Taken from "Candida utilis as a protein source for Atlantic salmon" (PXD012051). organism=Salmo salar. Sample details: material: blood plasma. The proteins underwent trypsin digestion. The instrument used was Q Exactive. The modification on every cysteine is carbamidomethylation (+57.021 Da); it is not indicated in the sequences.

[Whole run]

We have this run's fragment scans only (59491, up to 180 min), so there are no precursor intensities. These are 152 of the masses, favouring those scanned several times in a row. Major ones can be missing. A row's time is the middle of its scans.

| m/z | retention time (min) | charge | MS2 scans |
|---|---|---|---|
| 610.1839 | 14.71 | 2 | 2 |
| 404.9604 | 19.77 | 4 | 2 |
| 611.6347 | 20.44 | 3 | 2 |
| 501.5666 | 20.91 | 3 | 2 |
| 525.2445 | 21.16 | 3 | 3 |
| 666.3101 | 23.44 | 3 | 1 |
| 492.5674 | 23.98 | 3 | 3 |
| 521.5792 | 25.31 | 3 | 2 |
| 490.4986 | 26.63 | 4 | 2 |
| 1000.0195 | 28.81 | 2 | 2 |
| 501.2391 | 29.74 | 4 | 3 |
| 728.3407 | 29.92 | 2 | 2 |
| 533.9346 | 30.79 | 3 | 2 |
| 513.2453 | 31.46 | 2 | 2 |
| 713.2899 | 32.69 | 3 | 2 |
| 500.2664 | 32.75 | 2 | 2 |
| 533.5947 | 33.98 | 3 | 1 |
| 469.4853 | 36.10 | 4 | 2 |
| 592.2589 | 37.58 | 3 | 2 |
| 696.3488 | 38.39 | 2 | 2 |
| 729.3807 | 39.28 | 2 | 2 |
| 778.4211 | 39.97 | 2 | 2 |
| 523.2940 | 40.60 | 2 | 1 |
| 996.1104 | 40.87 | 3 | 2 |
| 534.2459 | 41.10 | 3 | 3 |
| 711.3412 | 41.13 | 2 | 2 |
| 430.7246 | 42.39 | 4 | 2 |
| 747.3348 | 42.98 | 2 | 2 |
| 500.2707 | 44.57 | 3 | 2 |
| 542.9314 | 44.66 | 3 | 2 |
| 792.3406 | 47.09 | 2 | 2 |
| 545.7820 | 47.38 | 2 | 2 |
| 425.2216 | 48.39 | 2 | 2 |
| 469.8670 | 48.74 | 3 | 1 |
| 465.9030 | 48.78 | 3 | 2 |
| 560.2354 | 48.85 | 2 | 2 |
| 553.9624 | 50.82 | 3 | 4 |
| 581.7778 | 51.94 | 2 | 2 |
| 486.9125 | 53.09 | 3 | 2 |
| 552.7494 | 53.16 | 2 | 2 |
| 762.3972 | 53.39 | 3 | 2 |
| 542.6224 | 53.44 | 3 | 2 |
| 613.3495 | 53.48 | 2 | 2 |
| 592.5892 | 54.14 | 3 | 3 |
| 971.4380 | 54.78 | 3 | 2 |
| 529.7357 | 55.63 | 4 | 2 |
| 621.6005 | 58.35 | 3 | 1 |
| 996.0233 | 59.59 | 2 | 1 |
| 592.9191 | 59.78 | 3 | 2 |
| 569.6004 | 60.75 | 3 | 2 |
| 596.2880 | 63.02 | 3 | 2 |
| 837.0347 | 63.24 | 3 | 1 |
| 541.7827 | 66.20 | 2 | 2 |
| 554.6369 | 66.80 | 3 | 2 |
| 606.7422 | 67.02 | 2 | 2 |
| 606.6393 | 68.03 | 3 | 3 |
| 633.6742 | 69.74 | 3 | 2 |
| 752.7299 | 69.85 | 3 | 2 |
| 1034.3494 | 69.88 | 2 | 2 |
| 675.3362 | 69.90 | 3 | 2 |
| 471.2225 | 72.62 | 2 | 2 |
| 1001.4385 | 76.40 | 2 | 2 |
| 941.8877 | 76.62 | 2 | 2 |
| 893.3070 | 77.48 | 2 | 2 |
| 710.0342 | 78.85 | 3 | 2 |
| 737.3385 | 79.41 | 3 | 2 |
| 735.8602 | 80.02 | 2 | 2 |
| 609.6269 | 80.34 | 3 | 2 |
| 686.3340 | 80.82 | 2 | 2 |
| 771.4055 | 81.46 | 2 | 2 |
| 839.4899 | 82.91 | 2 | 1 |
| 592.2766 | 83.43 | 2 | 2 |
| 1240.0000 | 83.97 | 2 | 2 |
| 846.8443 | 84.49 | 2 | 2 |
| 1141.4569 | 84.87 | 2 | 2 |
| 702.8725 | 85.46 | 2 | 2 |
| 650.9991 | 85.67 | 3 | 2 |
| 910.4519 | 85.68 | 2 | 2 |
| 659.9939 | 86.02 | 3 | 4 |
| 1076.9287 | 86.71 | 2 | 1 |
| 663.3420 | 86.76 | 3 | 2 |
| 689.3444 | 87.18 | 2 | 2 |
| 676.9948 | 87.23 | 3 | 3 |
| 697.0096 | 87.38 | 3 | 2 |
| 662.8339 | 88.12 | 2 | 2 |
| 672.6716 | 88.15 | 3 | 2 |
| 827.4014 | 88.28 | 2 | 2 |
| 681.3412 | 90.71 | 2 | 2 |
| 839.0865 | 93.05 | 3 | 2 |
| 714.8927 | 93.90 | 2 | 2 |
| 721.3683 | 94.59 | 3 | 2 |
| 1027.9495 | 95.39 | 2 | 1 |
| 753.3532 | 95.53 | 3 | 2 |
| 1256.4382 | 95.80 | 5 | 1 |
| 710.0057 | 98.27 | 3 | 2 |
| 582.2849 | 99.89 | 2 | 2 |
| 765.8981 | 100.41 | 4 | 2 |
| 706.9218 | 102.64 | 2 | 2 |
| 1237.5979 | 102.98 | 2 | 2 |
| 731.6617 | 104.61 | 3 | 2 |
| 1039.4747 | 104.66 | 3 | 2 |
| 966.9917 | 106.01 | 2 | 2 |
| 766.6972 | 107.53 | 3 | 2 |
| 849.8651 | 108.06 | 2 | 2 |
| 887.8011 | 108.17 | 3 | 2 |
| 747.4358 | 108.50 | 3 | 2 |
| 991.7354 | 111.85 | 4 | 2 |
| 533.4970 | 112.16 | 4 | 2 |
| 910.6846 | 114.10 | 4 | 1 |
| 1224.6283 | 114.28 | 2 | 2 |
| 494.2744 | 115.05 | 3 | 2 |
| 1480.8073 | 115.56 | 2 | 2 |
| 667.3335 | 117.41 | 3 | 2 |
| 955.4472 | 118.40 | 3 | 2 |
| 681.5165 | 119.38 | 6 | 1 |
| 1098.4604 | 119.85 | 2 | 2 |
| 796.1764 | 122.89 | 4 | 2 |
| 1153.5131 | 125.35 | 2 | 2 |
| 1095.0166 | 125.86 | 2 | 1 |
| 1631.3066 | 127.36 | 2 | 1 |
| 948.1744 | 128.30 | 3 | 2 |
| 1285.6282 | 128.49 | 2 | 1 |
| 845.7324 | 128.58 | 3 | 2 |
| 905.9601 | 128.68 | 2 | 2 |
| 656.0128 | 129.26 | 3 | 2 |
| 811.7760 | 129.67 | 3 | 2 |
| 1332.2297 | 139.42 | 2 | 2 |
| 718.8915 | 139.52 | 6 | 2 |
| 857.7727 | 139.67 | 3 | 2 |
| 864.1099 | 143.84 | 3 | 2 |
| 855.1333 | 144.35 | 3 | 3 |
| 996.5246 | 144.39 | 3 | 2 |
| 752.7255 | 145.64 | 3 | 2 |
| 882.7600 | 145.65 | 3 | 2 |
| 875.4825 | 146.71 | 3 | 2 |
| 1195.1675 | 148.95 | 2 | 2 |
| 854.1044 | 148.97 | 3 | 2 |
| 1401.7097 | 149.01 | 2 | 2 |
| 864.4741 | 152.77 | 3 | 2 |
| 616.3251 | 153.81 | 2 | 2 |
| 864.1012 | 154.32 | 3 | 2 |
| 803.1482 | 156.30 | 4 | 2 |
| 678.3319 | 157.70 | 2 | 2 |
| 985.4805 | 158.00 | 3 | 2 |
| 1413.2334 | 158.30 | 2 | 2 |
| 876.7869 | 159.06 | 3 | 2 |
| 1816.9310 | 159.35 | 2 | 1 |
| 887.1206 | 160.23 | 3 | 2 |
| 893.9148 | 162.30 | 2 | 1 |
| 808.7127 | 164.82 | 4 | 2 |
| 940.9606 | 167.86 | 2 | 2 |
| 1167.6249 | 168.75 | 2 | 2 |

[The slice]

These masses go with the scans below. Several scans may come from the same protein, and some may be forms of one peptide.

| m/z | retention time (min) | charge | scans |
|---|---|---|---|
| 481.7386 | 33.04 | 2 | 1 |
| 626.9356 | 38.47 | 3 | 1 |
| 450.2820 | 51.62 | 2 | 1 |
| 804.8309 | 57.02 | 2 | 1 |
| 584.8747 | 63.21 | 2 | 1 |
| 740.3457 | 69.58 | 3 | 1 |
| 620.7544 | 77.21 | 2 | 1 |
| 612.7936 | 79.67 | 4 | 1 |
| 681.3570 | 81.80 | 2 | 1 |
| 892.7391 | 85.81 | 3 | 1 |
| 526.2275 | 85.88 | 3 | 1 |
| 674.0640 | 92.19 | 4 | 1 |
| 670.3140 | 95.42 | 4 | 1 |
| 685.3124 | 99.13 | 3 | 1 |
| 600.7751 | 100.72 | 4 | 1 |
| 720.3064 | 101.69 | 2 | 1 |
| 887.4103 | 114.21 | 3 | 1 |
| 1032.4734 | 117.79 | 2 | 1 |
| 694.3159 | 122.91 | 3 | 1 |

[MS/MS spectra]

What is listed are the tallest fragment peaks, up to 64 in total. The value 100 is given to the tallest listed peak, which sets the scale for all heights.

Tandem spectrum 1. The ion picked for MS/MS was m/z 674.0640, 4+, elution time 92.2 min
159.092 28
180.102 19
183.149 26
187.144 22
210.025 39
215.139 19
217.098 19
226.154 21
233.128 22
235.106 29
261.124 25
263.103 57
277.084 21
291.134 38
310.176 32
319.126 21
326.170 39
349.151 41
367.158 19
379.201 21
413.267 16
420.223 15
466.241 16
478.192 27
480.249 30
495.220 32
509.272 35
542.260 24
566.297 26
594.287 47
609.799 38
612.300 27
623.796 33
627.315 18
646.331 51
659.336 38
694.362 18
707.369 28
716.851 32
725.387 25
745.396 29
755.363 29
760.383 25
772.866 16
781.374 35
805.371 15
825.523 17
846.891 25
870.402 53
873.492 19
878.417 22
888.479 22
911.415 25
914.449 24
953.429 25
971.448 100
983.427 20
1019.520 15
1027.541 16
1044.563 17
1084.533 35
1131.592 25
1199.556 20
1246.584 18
Peptide candidates:
* QGPTEVLM(+15.99)EMEDWSGNKVHAQYK [0.98]
Peak annotations: {"310.18": "y2", "509.27": "y4", "646.33": "y5", "745.40": "y6", "873.49": "y7", "1044.56": "y9", "1131.59": "y10", "566.30": "y10 2+", "659.34": "y11 2+", "716.85": "y12 2+", "781.37": "y13 2+", "846.89": "y14 2+", "911.42": "y15 2+", "612.30": "b6", "725.39": "b7", "420.22": "y3-H2O", "1027.54": "y9-NH3", "772.87": "y13-NH3 2+", "367.16": "b4-NH3", "495.22": "b5-H2O", "594.29": "b6-H2O", "707.37": "b7-H2O", "159.09": "immonium W"}

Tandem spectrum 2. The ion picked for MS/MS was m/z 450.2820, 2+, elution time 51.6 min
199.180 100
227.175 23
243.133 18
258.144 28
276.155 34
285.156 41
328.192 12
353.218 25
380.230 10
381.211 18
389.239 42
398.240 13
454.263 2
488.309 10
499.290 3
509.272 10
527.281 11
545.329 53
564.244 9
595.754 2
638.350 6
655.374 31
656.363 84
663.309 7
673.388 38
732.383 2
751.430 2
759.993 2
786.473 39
Peptide candidates:
* ILQGVLEK [0.99]
Peak annotations: {"276.16": "y2", "389.24": "y3", "488.31": "y4", "545.33": "y5", "673.39": "y6", "786.47": "y7", "227.18": "b2", "258.14": "y2-H2O", "655.37": "y6-H2O", "656.36": "y6-NH3", "328.19": "y6-H2O 2+", "199.18": "a2", "243.13": "LE internal", "285.16": "QGV internal", "398.24": "LQGV internal"}

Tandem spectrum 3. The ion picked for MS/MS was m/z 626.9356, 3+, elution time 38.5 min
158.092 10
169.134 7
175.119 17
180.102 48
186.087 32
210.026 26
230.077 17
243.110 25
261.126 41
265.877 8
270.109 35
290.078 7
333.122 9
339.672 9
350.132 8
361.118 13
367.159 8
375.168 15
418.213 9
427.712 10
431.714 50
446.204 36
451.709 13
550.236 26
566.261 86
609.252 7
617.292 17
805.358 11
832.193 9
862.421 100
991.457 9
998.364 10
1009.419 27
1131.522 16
Peptide candidates:
* DNDNWTPGDPSKQCSR as its M+2 isotope [0.90]
Peak annotations: {"175.12": "y1", "550.24": "y4", "339.67": "y5 2+", "862.42": "y7", "431.71": "y7 2+", "1131.52": "y10", "566.26": "y10 2+", "230.08": "b2", "158.09": "y1-NH3", "270.11": "PGD internal", "367.16": "PGDP internal"}

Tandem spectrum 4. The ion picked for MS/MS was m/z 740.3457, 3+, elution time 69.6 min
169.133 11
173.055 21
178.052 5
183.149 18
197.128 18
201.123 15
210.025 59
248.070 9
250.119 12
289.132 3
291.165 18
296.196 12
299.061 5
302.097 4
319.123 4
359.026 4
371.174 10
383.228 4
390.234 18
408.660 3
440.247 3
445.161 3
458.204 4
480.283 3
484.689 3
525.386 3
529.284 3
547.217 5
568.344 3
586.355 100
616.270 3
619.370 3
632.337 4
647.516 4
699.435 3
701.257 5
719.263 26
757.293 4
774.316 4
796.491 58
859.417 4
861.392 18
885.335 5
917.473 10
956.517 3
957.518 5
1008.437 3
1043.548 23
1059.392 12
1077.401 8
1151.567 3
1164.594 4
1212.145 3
Peptide candidates:
* (+43.01)-EECKEPCTVSCPIPVVSGK [0.90]
Peak annotations: {"291.17": "y3", "390.23": "y4", "586.36": "y6", "699.44": "y7", "796.49": "y8", "956.52": "y9", "1043.55": "y10", "173.06": "b1", "302.10": "b2", "719.26": "b5", "408.66": "b6 2+", "1077.40": "b8", "1008.44": "b17 2+", "568.34": "y6-H2O", "701.26": "b5-H2O", "1059.39": "b8-H2O", "169.13": "PV-CO internal", "197.13": "PV internal", "201.12": "TV internal", "248.07": "SC internal", "289.13": "CK internal", "296.20": "PVV internal", "371.17": "CPI internal", "383.23": "PVVS internal", "440.25": "PVVSG internal", "458.20": "PCTV internal", "547.22": "ECKE internal"}

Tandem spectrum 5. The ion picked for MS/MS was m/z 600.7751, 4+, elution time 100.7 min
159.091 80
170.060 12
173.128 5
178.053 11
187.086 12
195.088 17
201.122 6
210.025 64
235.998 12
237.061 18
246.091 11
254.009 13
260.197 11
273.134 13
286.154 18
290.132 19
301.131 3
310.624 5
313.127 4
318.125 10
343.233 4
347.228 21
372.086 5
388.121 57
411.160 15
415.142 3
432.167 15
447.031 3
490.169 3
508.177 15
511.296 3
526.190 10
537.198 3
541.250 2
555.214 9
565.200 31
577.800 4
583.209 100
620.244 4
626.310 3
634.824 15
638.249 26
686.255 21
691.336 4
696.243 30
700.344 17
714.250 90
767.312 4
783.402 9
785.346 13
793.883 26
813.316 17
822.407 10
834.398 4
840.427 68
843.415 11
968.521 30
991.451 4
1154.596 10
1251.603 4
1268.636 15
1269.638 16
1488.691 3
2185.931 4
Peptide candidates:
* HGTDDGMVWMNWKGSWYSLK as its M+2 isotope [0.99]
Peak annotations: {"260.20": "y2", "347.23": "y3", "783.40": "y6", "840.43": "y7", "968.52": "y8", "1154.60": "y9", "577.80": "y9 2+", "1268.64": "y10", "634.82": "y10 2+", "700.34": "y11 2+", "195.09": "b2", "411.16": "b4", "526.19": "b5", "583.21": "b6", "714.25": "b7", "813.32": "b8", "822.41": "y7-H2O", "1251.60": "y10-NH3", "626.31": "y10-NH3 2+", "691.34": "y11-H2O 2+", "834.40": "y13-NH3 2+", "508.18": "b5-H2O", "565.20": "b6-H2O", "696.24": "b7-H2O", "555.21": "a6", "686.26": "a7", "173.13": "SL-CO internal", "201.12": "SL internal", "246.09": "MN internal", "273.13": "NW-CO internal", "286.15": "VW internal", "290.13": "WM-CO internal", "301.13": "NW internal", "318.13": "WM internal", "432.17": "WMN internal", "159.09": "immonium W", "1269.64": "y10 M+1"}

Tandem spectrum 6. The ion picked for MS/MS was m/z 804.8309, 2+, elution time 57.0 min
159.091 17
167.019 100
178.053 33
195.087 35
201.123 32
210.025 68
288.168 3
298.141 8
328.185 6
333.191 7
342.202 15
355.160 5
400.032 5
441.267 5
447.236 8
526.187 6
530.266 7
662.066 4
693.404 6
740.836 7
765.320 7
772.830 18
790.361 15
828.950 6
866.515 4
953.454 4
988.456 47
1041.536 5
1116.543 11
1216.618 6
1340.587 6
Peptide candidates:
* HGTDDGM(+15.99)VWM(+15.99)NWK [0.90]
Peak annotations: {"333.19": "y2", "447.24": "y3", "195.09": "b2", "526.19": "b5", "765.32": "b8-CH4SO", "772.83": "precursor-CH4SO 2+", "159.09": "immonium W"}

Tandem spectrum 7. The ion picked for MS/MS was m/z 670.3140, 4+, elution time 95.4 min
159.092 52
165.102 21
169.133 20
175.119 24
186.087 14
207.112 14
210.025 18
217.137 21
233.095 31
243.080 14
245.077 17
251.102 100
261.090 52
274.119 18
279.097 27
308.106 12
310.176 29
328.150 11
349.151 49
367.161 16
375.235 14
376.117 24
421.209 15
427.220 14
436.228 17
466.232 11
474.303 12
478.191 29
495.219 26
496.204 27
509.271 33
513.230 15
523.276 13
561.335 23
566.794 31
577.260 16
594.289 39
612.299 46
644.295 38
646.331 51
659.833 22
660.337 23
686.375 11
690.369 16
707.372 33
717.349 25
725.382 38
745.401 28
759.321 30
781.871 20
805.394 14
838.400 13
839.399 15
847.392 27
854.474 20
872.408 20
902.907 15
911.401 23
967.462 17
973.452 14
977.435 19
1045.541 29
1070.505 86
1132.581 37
Compared with scan 1, this peptide measures about 15.00 Da lighter. The peaks in common include that scan's b6, b7, y2, y4, y5 and y6.
Peptide candidates:
* QGPTEVLMEMEDWSGN(+0.98)KVHAQYK [0.95]
Peak annotations: {"310.18": "y2", "509.27": "y4", "646.33": "y5", "745.40": "y6", "1045.54": "y9", "523.28": "y9 2+", "1132.58": "y10", "566.79": "y10 2+", "659.83": "y11 2+", "717.35": "y12 2+", "781.87": "y13 2+", "847.39": "y14 2+", "977.44": "y16 2+", "186.09": "b2", "513.23": "b5", "612.30": "b6", "725.38": "b7", "421.21": "y3-NH3", "902.91": "y15-H2O 2+", "367.16": "b4-NH3", "495.22": "b5-H2O", "496.20": "b5-NH3", "594.29": "b6-H2O", "707.37": "b7-H2O", "838.40": "b8-H2O", "839.40": "b8-NH3", "967.46": "b9-H2O", "233.10": "ME-CO internal", "243.08": "ME-H2O internal", "245.08": "ED internal", "261.09": "ME internal", "274.12": "WS internal", "328.15": "PTE internal", "376.12": "MED internal", "427.22": "PTEV internal", "436.23": "VHAQ internal", "159.09": "immonium W", "660.34": "y11 2+ M+1"}

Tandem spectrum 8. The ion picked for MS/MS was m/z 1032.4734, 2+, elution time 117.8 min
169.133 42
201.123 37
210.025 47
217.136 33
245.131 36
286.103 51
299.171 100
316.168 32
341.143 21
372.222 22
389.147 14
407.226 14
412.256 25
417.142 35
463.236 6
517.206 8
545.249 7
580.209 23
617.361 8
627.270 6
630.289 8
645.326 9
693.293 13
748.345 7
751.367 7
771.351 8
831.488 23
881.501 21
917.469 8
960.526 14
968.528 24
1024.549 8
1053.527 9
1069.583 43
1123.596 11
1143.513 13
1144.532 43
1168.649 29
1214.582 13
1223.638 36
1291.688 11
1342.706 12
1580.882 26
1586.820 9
Peptide candidates:
* (+26.02)-DSGMYLVQPDSFYQPYK [0.40]
Peak annotations: {"407.23": "y3", "1144.53": "y9", "286.10": "b3", "417.14": "b4", "580.21": "b5", "693.29": "b6", "389.15": "a4"}

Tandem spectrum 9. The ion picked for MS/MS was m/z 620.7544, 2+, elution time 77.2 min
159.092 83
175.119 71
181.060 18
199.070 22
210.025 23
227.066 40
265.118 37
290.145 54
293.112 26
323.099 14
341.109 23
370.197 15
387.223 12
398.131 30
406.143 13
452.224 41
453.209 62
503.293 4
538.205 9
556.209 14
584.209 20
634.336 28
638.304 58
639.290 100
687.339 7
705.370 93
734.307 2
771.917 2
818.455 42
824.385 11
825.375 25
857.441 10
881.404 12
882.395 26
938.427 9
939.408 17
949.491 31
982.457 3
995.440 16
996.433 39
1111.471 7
Peptide candidates:
* EDGGGWWYN(+0.98)R [0.99]
Peak annotations: {"175.12": "y1", "290.15": "y2", "453.21": "y3", "639.29": "y4", "825.38": "y5", "882.40": "y6", "939.41": "y7", "996.43": "y8", "1111.47": "y9", "227.07": "b2-H2O", "341.11": "b4-H2O", "398.13": "b5-H2O", "584.21": "b6-H2O", "159.09": "immonium W"}

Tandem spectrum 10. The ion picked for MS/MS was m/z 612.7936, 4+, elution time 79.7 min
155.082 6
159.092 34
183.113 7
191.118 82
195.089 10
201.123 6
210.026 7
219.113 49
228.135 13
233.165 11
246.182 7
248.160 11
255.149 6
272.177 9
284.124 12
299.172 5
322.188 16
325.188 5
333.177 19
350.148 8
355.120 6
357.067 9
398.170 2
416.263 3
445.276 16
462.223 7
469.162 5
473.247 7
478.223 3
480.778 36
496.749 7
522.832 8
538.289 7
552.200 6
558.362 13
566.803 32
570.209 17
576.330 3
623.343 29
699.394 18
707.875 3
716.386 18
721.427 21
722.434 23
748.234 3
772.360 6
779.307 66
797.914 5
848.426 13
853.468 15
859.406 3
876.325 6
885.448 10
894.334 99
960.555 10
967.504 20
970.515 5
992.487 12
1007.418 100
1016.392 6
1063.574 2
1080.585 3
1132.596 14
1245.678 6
Peptide candidates:
* GHCNTPGEYWLGN(+0.98)DRISQLTK as its M+1 isotope [0.80]
Peak annotations: {"248.16": "y2", "576.33": "y5", "960.56": "y8", "480.78": "y8 2+", "538.29": "y9 2+", "1132.60": "y10", "566.80": "y10 2+", "1245.68": "y11", "623.34": "y11 2+", "716.39": "y12 2+", "797.91": "y13 2+", "195.09": "b2", "355.12": "b3", "469.16": "b4", "570.21": "b5", "1016.39": "b9", "707.88": "y12-NH3 2+", "552.20": "b5-H2O", "284.12": "PGE internal", "159.09": "immonium W"}

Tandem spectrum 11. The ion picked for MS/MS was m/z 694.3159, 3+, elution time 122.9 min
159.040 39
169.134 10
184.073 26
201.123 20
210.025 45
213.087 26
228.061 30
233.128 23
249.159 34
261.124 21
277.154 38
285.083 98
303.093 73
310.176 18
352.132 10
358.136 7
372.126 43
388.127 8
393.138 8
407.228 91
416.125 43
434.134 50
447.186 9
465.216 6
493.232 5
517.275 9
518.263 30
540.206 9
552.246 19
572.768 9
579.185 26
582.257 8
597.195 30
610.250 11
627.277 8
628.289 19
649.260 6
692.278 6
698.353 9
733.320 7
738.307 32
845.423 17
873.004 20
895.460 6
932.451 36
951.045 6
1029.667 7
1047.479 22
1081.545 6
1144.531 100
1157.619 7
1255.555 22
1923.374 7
Peptide candidates:
* (+43.01)-DSGMYLVQPDSFYQPYK [0.90]
Peak annotations: {"310.18": "y2", "407.23": "y3", "698.35": "y5", "845.42": "y6", "932.45": "y7", "1047.48": "y8", "1144.53": "y9", "572.77": "y9 2+", "159.04": "b1", "303.09": "b3", "434.13": "b4", "597.20": "b5", "517.28": "y4-H2O", "518.26": "y4-NH3", "1255.56": "y10-NH3", "628.29": "y10-NH3 2+", "228.06": "b2-H2O", "285.08": "b3-H2O", "416.13": "b4-H2O", "579.19": "b5-H2O", "213.09": "PD internal", "233.13": "PY-CO internal", "249.16": "YL-CO internal", "261.12": "PY internal", "277.15": "YL internal", "352.13": "GMY internal", "447.19": "PDSF internal", "465.22": "GMYL internal", "552.25": "YQPY internal", "610.25": "PDSFY internal", "738.31": "PDSFYQ internal"}

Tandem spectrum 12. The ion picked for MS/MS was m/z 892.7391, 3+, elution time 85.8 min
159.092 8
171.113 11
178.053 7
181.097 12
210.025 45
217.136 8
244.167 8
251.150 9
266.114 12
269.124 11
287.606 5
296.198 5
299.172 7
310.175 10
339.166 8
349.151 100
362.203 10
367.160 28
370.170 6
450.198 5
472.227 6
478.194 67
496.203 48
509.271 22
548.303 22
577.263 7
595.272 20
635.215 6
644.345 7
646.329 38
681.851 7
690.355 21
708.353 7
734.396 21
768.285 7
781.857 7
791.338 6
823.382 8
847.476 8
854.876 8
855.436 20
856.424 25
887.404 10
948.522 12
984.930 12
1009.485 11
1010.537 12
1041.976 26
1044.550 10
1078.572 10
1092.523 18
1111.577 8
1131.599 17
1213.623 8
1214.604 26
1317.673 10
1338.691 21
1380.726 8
Relative to scan 1, this peptide measures about 17.03 Da lighter. Shared peaks include scan 1's y2, y4, y5, y9 and y10. Moved by the same mass: that scan's b6 to 595.27, b7 to 708.35.
Peptide candidates:
* (-17.03)-QGPTEVLMEM(+15.99)EDWSGNKVHAQYK [0.80]
* (-17.03)-QGPTEVLM(+15.99)EMEDWSGNKVHAQYK [0.15]
Same sequence; the site is what is uncertain.
Peak annotations for the first candidate: {"310.18": "y2", "509.27": "y4", "646.33": "y5", "1044.55": "y9", "1131.60": "y10", "1317.67": "y11", "854.88": "y14 2+", "984.93": "y16 2+", "266.11": "b3", "367.16": "b4", "496.20": "b5", "595.27": "b6", "708.35": "b7", "349.15": "b4-H2O", "478.19": "b5-H2O", "577.26": "b6-H2O", "690.36": "b7-H2O", "339.17": "a4", "159.09": "immonium W"}

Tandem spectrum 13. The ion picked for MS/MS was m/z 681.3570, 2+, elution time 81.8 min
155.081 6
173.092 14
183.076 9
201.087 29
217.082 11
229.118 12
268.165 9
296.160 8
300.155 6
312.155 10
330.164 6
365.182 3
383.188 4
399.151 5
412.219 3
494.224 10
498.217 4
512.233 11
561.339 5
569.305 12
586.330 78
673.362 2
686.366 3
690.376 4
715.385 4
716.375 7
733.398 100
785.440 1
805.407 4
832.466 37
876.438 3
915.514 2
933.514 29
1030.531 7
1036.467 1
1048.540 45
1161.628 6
Peptide candidates:
* EAIDTVFPSNIR [0.99]
Peak annotations: {"586.33": "y5", "733.40": "y6", "832.47": "y7", "933.51": "y8", "1048.54": "y9", "1161.63": "y10", "201.09": "b2", "569.31": "y5-NH3", "715.39": "y6-H2O", "716.38": "y6-NH3", "1030.53": "y9-H2O", "183.08": "b2-H2O", "296.16": "b3-H2O", "512.23": "b5-H2O", "173.09": "a2", "217.08": "DT internal", "229.12": "ID internal", "300.16": "AID internal", "312.16": "IDT-H2O internal", "330.16": "IDT internal", "412.22": "PSNI internal"}

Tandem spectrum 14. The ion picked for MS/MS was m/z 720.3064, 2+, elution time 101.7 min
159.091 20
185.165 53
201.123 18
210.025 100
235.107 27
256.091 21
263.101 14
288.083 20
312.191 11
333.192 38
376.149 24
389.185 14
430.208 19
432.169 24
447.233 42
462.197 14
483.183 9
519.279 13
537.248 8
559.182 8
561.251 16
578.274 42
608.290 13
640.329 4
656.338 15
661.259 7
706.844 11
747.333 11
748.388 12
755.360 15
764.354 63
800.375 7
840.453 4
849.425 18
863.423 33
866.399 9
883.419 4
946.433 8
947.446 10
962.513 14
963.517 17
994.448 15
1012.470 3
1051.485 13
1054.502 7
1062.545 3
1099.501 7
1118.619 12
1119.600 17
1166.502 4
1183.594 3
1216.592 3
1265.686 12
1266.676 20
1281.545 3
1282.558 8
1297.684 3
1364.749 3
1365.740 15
Peptide candidates:
* GTDDGMVWMNWK [0.99]
Peak annotations: {"333.19": "y2", "447.23": "y3", "578.27": "y4", "764.35": "y5", "863.42": "y6", "1051.49": "y8", "1166.50": "y9", "1281.55": "y10", "430.21": "y3-NH3", "561.25": "y4-NH3", "747.33": "y5-NH3", "256.09": "b3-H2O", "559.18": "b6-H2O", "288.08": "DDG internal", "432.17": "WMN internal", "159.09": "immonium W"}

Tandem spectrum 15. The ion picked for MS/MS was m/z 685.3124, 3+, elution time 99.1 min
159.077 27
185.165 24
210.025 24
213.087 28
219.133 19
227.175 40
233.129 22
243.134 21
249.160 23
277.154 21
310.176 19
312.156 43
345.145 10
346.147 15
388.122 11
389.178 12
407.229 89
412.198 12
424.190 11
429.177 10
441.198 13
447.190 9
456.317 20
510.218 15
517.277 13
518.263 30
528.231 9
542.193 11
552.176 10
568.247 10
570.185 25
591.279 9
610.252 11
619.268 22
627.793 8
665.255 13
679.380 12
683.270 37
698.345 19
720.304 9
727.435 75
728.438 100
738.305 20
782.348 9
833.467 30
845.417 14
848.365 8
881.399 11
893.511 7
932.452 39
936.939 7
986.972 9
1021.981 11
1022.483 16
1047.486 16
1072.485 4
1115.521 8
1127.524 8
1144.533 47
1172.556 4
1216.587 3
Against scan 11, the neutral mass is about 27.01 Da lighter. Recurring here: that scan's y2, y3, y5, y6, y7, y8 and y9. Moved by the same mass: scan 11's b5 to 570.19.
Peptide candidates:
* DSGM(+15.99)YLVQPDSFYQPYK [0.99]
Peak annotations: {"310.18": "y2", "407.23": "y3", "698.35": "y5", "845.42": "y6", "932.45": "y7", "1047.49": "y8", "1144.53": "y9", "570.19": "b5", "683.27": "b6", "782.35": "b7", "517.28": "y4-H2O", "518.26": "y4-NH3", "627.79": "y10-H2O 2+", "552.18": "b5-H2O", "619.27": "b6-CH4SO", "665.26": "b6-H2O", "542.19": "a5", "424.19": "M(+15.99)YL internal", "447.19": "PDSF internal", "610.25": "PDSFY internal", "738.31": "PDSFYQ internal"}

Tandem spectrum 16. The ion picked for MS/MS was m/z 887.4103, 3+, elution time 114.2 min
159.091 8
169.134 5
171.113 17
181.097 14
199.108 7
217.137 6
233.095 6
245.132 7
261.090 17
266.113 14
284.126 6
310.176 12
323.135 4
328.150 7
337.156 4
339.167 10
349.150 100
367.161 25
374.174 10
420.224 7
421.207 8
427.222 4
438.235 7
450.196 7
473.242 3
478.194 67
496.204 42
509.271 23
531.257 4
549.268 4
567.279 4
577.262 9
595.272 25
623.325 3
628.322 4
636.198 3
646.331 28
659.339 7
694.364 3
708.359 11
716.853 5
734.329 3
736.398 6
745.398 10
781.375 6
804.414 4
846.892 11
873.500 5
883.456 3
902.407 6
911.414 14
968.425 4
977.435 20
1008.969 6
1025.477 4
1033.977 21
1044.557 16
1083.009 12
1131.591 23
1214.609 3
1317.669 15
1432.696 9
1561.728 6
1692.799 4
Against scan 7, this peptide measures about 18.02 Da lighter. The peaks in common include scan 7's y2, y4, y5 and y6.
Peptide candidates:
* (-17.03)-QGPTEVLMEMEDWSGNKVHAQYK [0.99]
Peak annotations: {"310.18": "y2", "438.24": "y3", "509.27": "y4", "646.33": "y5", "745.40": "y6", "873.50": "y7", "1044.56": "y9", "1131.59": "y10", "1317.67": "y11", "659.34": "y11 2+", "1432.70": "y12", "716.85": "y12 2+", "1561.73": "y13", "781.38": "y13 2+", "846.89": "y14 2+", "911.41": "y15 2+", "1083.01": "y18 2+", "266.11": "b3", "367.16": "b4", "496.20": "b5", "595.27": "b6", "708.36": "b7", "420.22": "y3-H2O", "421.21": "y3-NH3", "902.41": "y15-H2O 2+", "349.15": "b4-H2O", "478.19": "b5-H2O", "577.26": "b6-H2O", "339.17": "a4", "567.28": "a6", "171.11": "PT-CO internal", "181.10": "PT-H2O internal", "199.11": "PT internal", "217.14": "LM-CO internal", "233.10": "ME-CO internal", "245.13": "LM internal", "261.09": "ME internal", "328.15": "PTE internal", "374.17": "LME internal", "427.22": "PTEV internal", "473.24": "EVLM internal", "159.09": "immonium W"}

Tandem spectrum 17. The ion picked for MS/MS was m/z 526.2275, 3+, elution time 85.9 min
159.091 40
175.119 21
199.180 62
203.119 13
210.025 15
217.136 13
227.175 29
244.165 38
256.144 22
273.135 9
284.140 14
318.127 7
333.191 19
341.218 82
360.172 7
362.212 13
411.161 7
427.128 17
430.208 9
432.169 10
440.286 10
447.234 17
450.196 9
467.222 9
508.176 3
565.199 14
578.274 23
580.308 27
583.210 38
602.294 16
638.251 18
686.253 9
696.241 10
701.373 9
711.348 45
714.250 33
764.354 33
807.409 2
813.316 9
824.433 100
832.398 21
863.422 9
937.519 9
Relative to scan 14, this peptide measures about 137.06 Da heavier. Recurring here: scan 14's y2, y3, y4, y5 and y6.
Peptide candidates:
* HGTDDGMVWMNWK [0.99]
Peak annotations: {"333.19": "y2", "447.23": "y3", "578.27": "y4", "764.35": "y5", "863.42": "y6", "411.16": "b4", "583.21": "b6", "714.25": "b7", "813.32": "b8", "430.21": "y3-NH3", "508.18": "b5-H2O", "565.20": "b6-H2O", "696.24": "b7-H2O", "686.25": "a7", "432.17": "WMN internal", "159.09": "immonium W"}

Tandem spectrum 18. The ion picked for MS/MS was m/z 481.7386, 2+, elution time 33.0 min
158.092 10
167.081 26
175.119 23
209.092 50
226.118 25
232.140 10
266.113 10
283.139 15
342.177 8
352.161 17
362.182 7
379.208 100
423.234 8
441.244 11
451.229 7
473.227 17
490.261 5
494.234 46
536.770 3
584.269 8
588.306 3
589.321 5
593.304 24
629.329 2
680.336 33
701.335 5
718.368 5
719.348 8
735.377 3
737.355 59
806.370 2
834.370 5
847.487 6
Peptide candidates:
* KD(-18.01)GSVDFGR [0.60]
Peak annotations: {"175.12": "y1", "232.14": "y2", "379.21": "y3", "494.23": "y4", "593.30": "y5", "680.34": "y6", "737.36": "y7", "834.37": "y8", "226.12": "b2", "283.14": "b3", "584.27": "b6", "158.09": "y1-NH3", "362.18": "y3-NH3", "719.35": "y7-H2O", "209.09": "b2-NH3", "266.11": "b3-NH3", "352.16": "b4-H2O", "451.23": "b5-H2O", "473.23": "precursor-NH3 2+"}

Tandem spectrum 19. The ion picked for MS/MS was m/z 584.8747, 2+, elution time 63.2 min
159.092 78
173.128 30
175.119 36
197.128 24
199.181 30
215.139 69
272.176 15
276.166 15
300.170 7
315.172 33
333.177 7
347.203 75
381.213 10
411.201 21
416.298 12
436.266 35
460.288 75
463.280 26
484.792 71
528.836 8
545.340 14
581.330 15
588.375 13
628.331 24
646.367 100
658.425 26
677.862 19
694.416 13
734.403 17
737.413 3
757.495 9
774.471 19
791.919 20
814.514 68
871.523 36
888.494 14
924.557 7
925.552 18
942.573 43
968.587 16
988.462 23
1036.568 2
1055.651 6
Compared with scan 2, the neutral mass is about 269.19 Da heavier. Shifted by that mass: that scan's y2 to 545.34 (y4 here), y3 to 658.43 (y5 here), y4 to 757.50 (y6 here), y5 to 814.51 (y7 here), y6 to 942.57 (y8 here).
Peptide candidates:
* ILQGVLEKIR [0.99]
Peak annotations: {"175.12": "y1", "416.30": "y3", "545.34": "y4", "658.43": "y5", "757.50": "y6", "814.51": "y7", "942.57": "y8", "1055.65": "y9", "924.56": "y8-H2O", "925.55": "y8-NH3", "463.28": "y8-NH3 2+", "199.18": "a2"}
Likely also present: TVPPSVSLLQK, charge 2, m/z 584.85; its peaks: b6 581.33, y5 588.38, y7 774.47, y8 871.52

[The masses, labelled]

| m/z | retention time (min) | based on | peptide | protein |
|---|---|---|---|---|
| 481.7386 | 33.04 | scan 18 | KD(-18.01)GSVDFGR (uncertain) | Fibrinogen beta chain (A0A1S3NAJ7), if the peptide is right |
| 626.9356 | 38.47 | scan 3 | DNDNWTPGDPSKQCSR as its M+2 isotope | Fibrinogen beta chain (A0A1S3NAJ7) |
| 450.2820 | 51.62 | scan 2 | ILQGVLEK | Fibrinogen beta chain (A0A1S3NAJ7) |
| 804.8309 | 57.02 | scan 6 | HGTDDGM(+15.99)VWM(+15.99)NWK | Fibrinogen beta chain (A0A1S3NAJ7) |
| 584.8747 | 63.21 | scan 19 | ILQGVLEKIR | Fibrinogen beta chain (A0A1S3NAJ7) |
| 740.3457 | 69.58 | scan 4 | (+43.01)-EECKEPCTVSCPIPVVSGK | Fibrinogen beta chain (A0A1S3NAJ7) |
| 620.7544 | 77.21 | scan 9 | EDGGGWWYN(+0.98)R | Fibrinogen beta chain (A0A1S3NAJ7) |
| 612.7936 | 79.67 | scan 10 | GHCNTPGEYWLGN(+0.98)DRISQLTK as its M+1 isotope (uncertain) | Fibrinogen beta chain (A0A1S3NAJ7), if the peptide is right |
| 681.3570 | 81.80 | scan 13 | EAIDTVFPSNIR | Fibrinogen beta chain (A0A1S3NAJ7) |
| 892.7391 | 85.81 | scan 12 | (-17.03)-QGPTEVLMEM(+15.99)EDWSGNKVHAQYK (site uncertain) | Fibrinogen beta chain (A0A1S3NAJ7) |
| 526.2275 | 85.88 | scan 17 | HGTDDGMVWMNWK | Fibrinogen beta chain (A0A1S3NAJ7) |
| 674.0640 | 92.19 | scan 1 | QGPTEVLM(+15.99)EMEDWSGNKVHAQYK | Fibrinogen beta chain (A0A1S3NAJ7) |
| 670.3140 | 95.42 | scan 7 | QGPTEVLMEMEDWSGN(+0.98)KVHAQYK | Fibrinogen beta chain (A0A1S3NAJ7) |
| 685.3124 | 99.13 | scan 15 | DSGM(+15.99)YLVQPDSFYQPYK | Fibrinogen beta chain (A0A1S3NAJ7) |
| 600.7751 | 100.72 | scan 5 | HGTDDGMVWMNWKGSWYSLK as its M+2 isotope | Fibrinogen beta chain (A0A1S3NAJ7) |
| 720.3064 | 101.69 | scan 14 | GTDDGMVWMNWK | Fibrinogen beta chain (A0A1S3NAJ7) |
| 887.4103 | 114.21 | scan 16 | (-17.03)-QGPTEVLMEMEDWSGNKVHAQYK | Fibrinogen beta chain (A0A1S3NAJ7) |
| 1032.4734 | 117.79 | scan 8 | (+26.02)-DSGMYLVQPDSFYQPYK (only a guess) | Fibrinogen beta chain (A0A1S3NAJ7), if the peptide is right |
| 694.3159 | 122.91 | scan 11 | (+43.01)-DSGMYLVQPDSFYQPYK | Fibrinogen beta chain (A0A1S3NAJ7) |

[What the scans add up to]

- Scans 1, 2, 3, 4, 5, 6, 7, 9, 11, 12, 13, 14, 15, 16, 17 and 19: 11 peptides of Fibrinogen beta chain (LOC106578170, A0A1S3NAJ7). These scans cover residues 181-202, 217-235, 247-263, 330-352, 406-431 and 454-473 of its 486 residues. Scans 8, 10 and 18 may belong here too.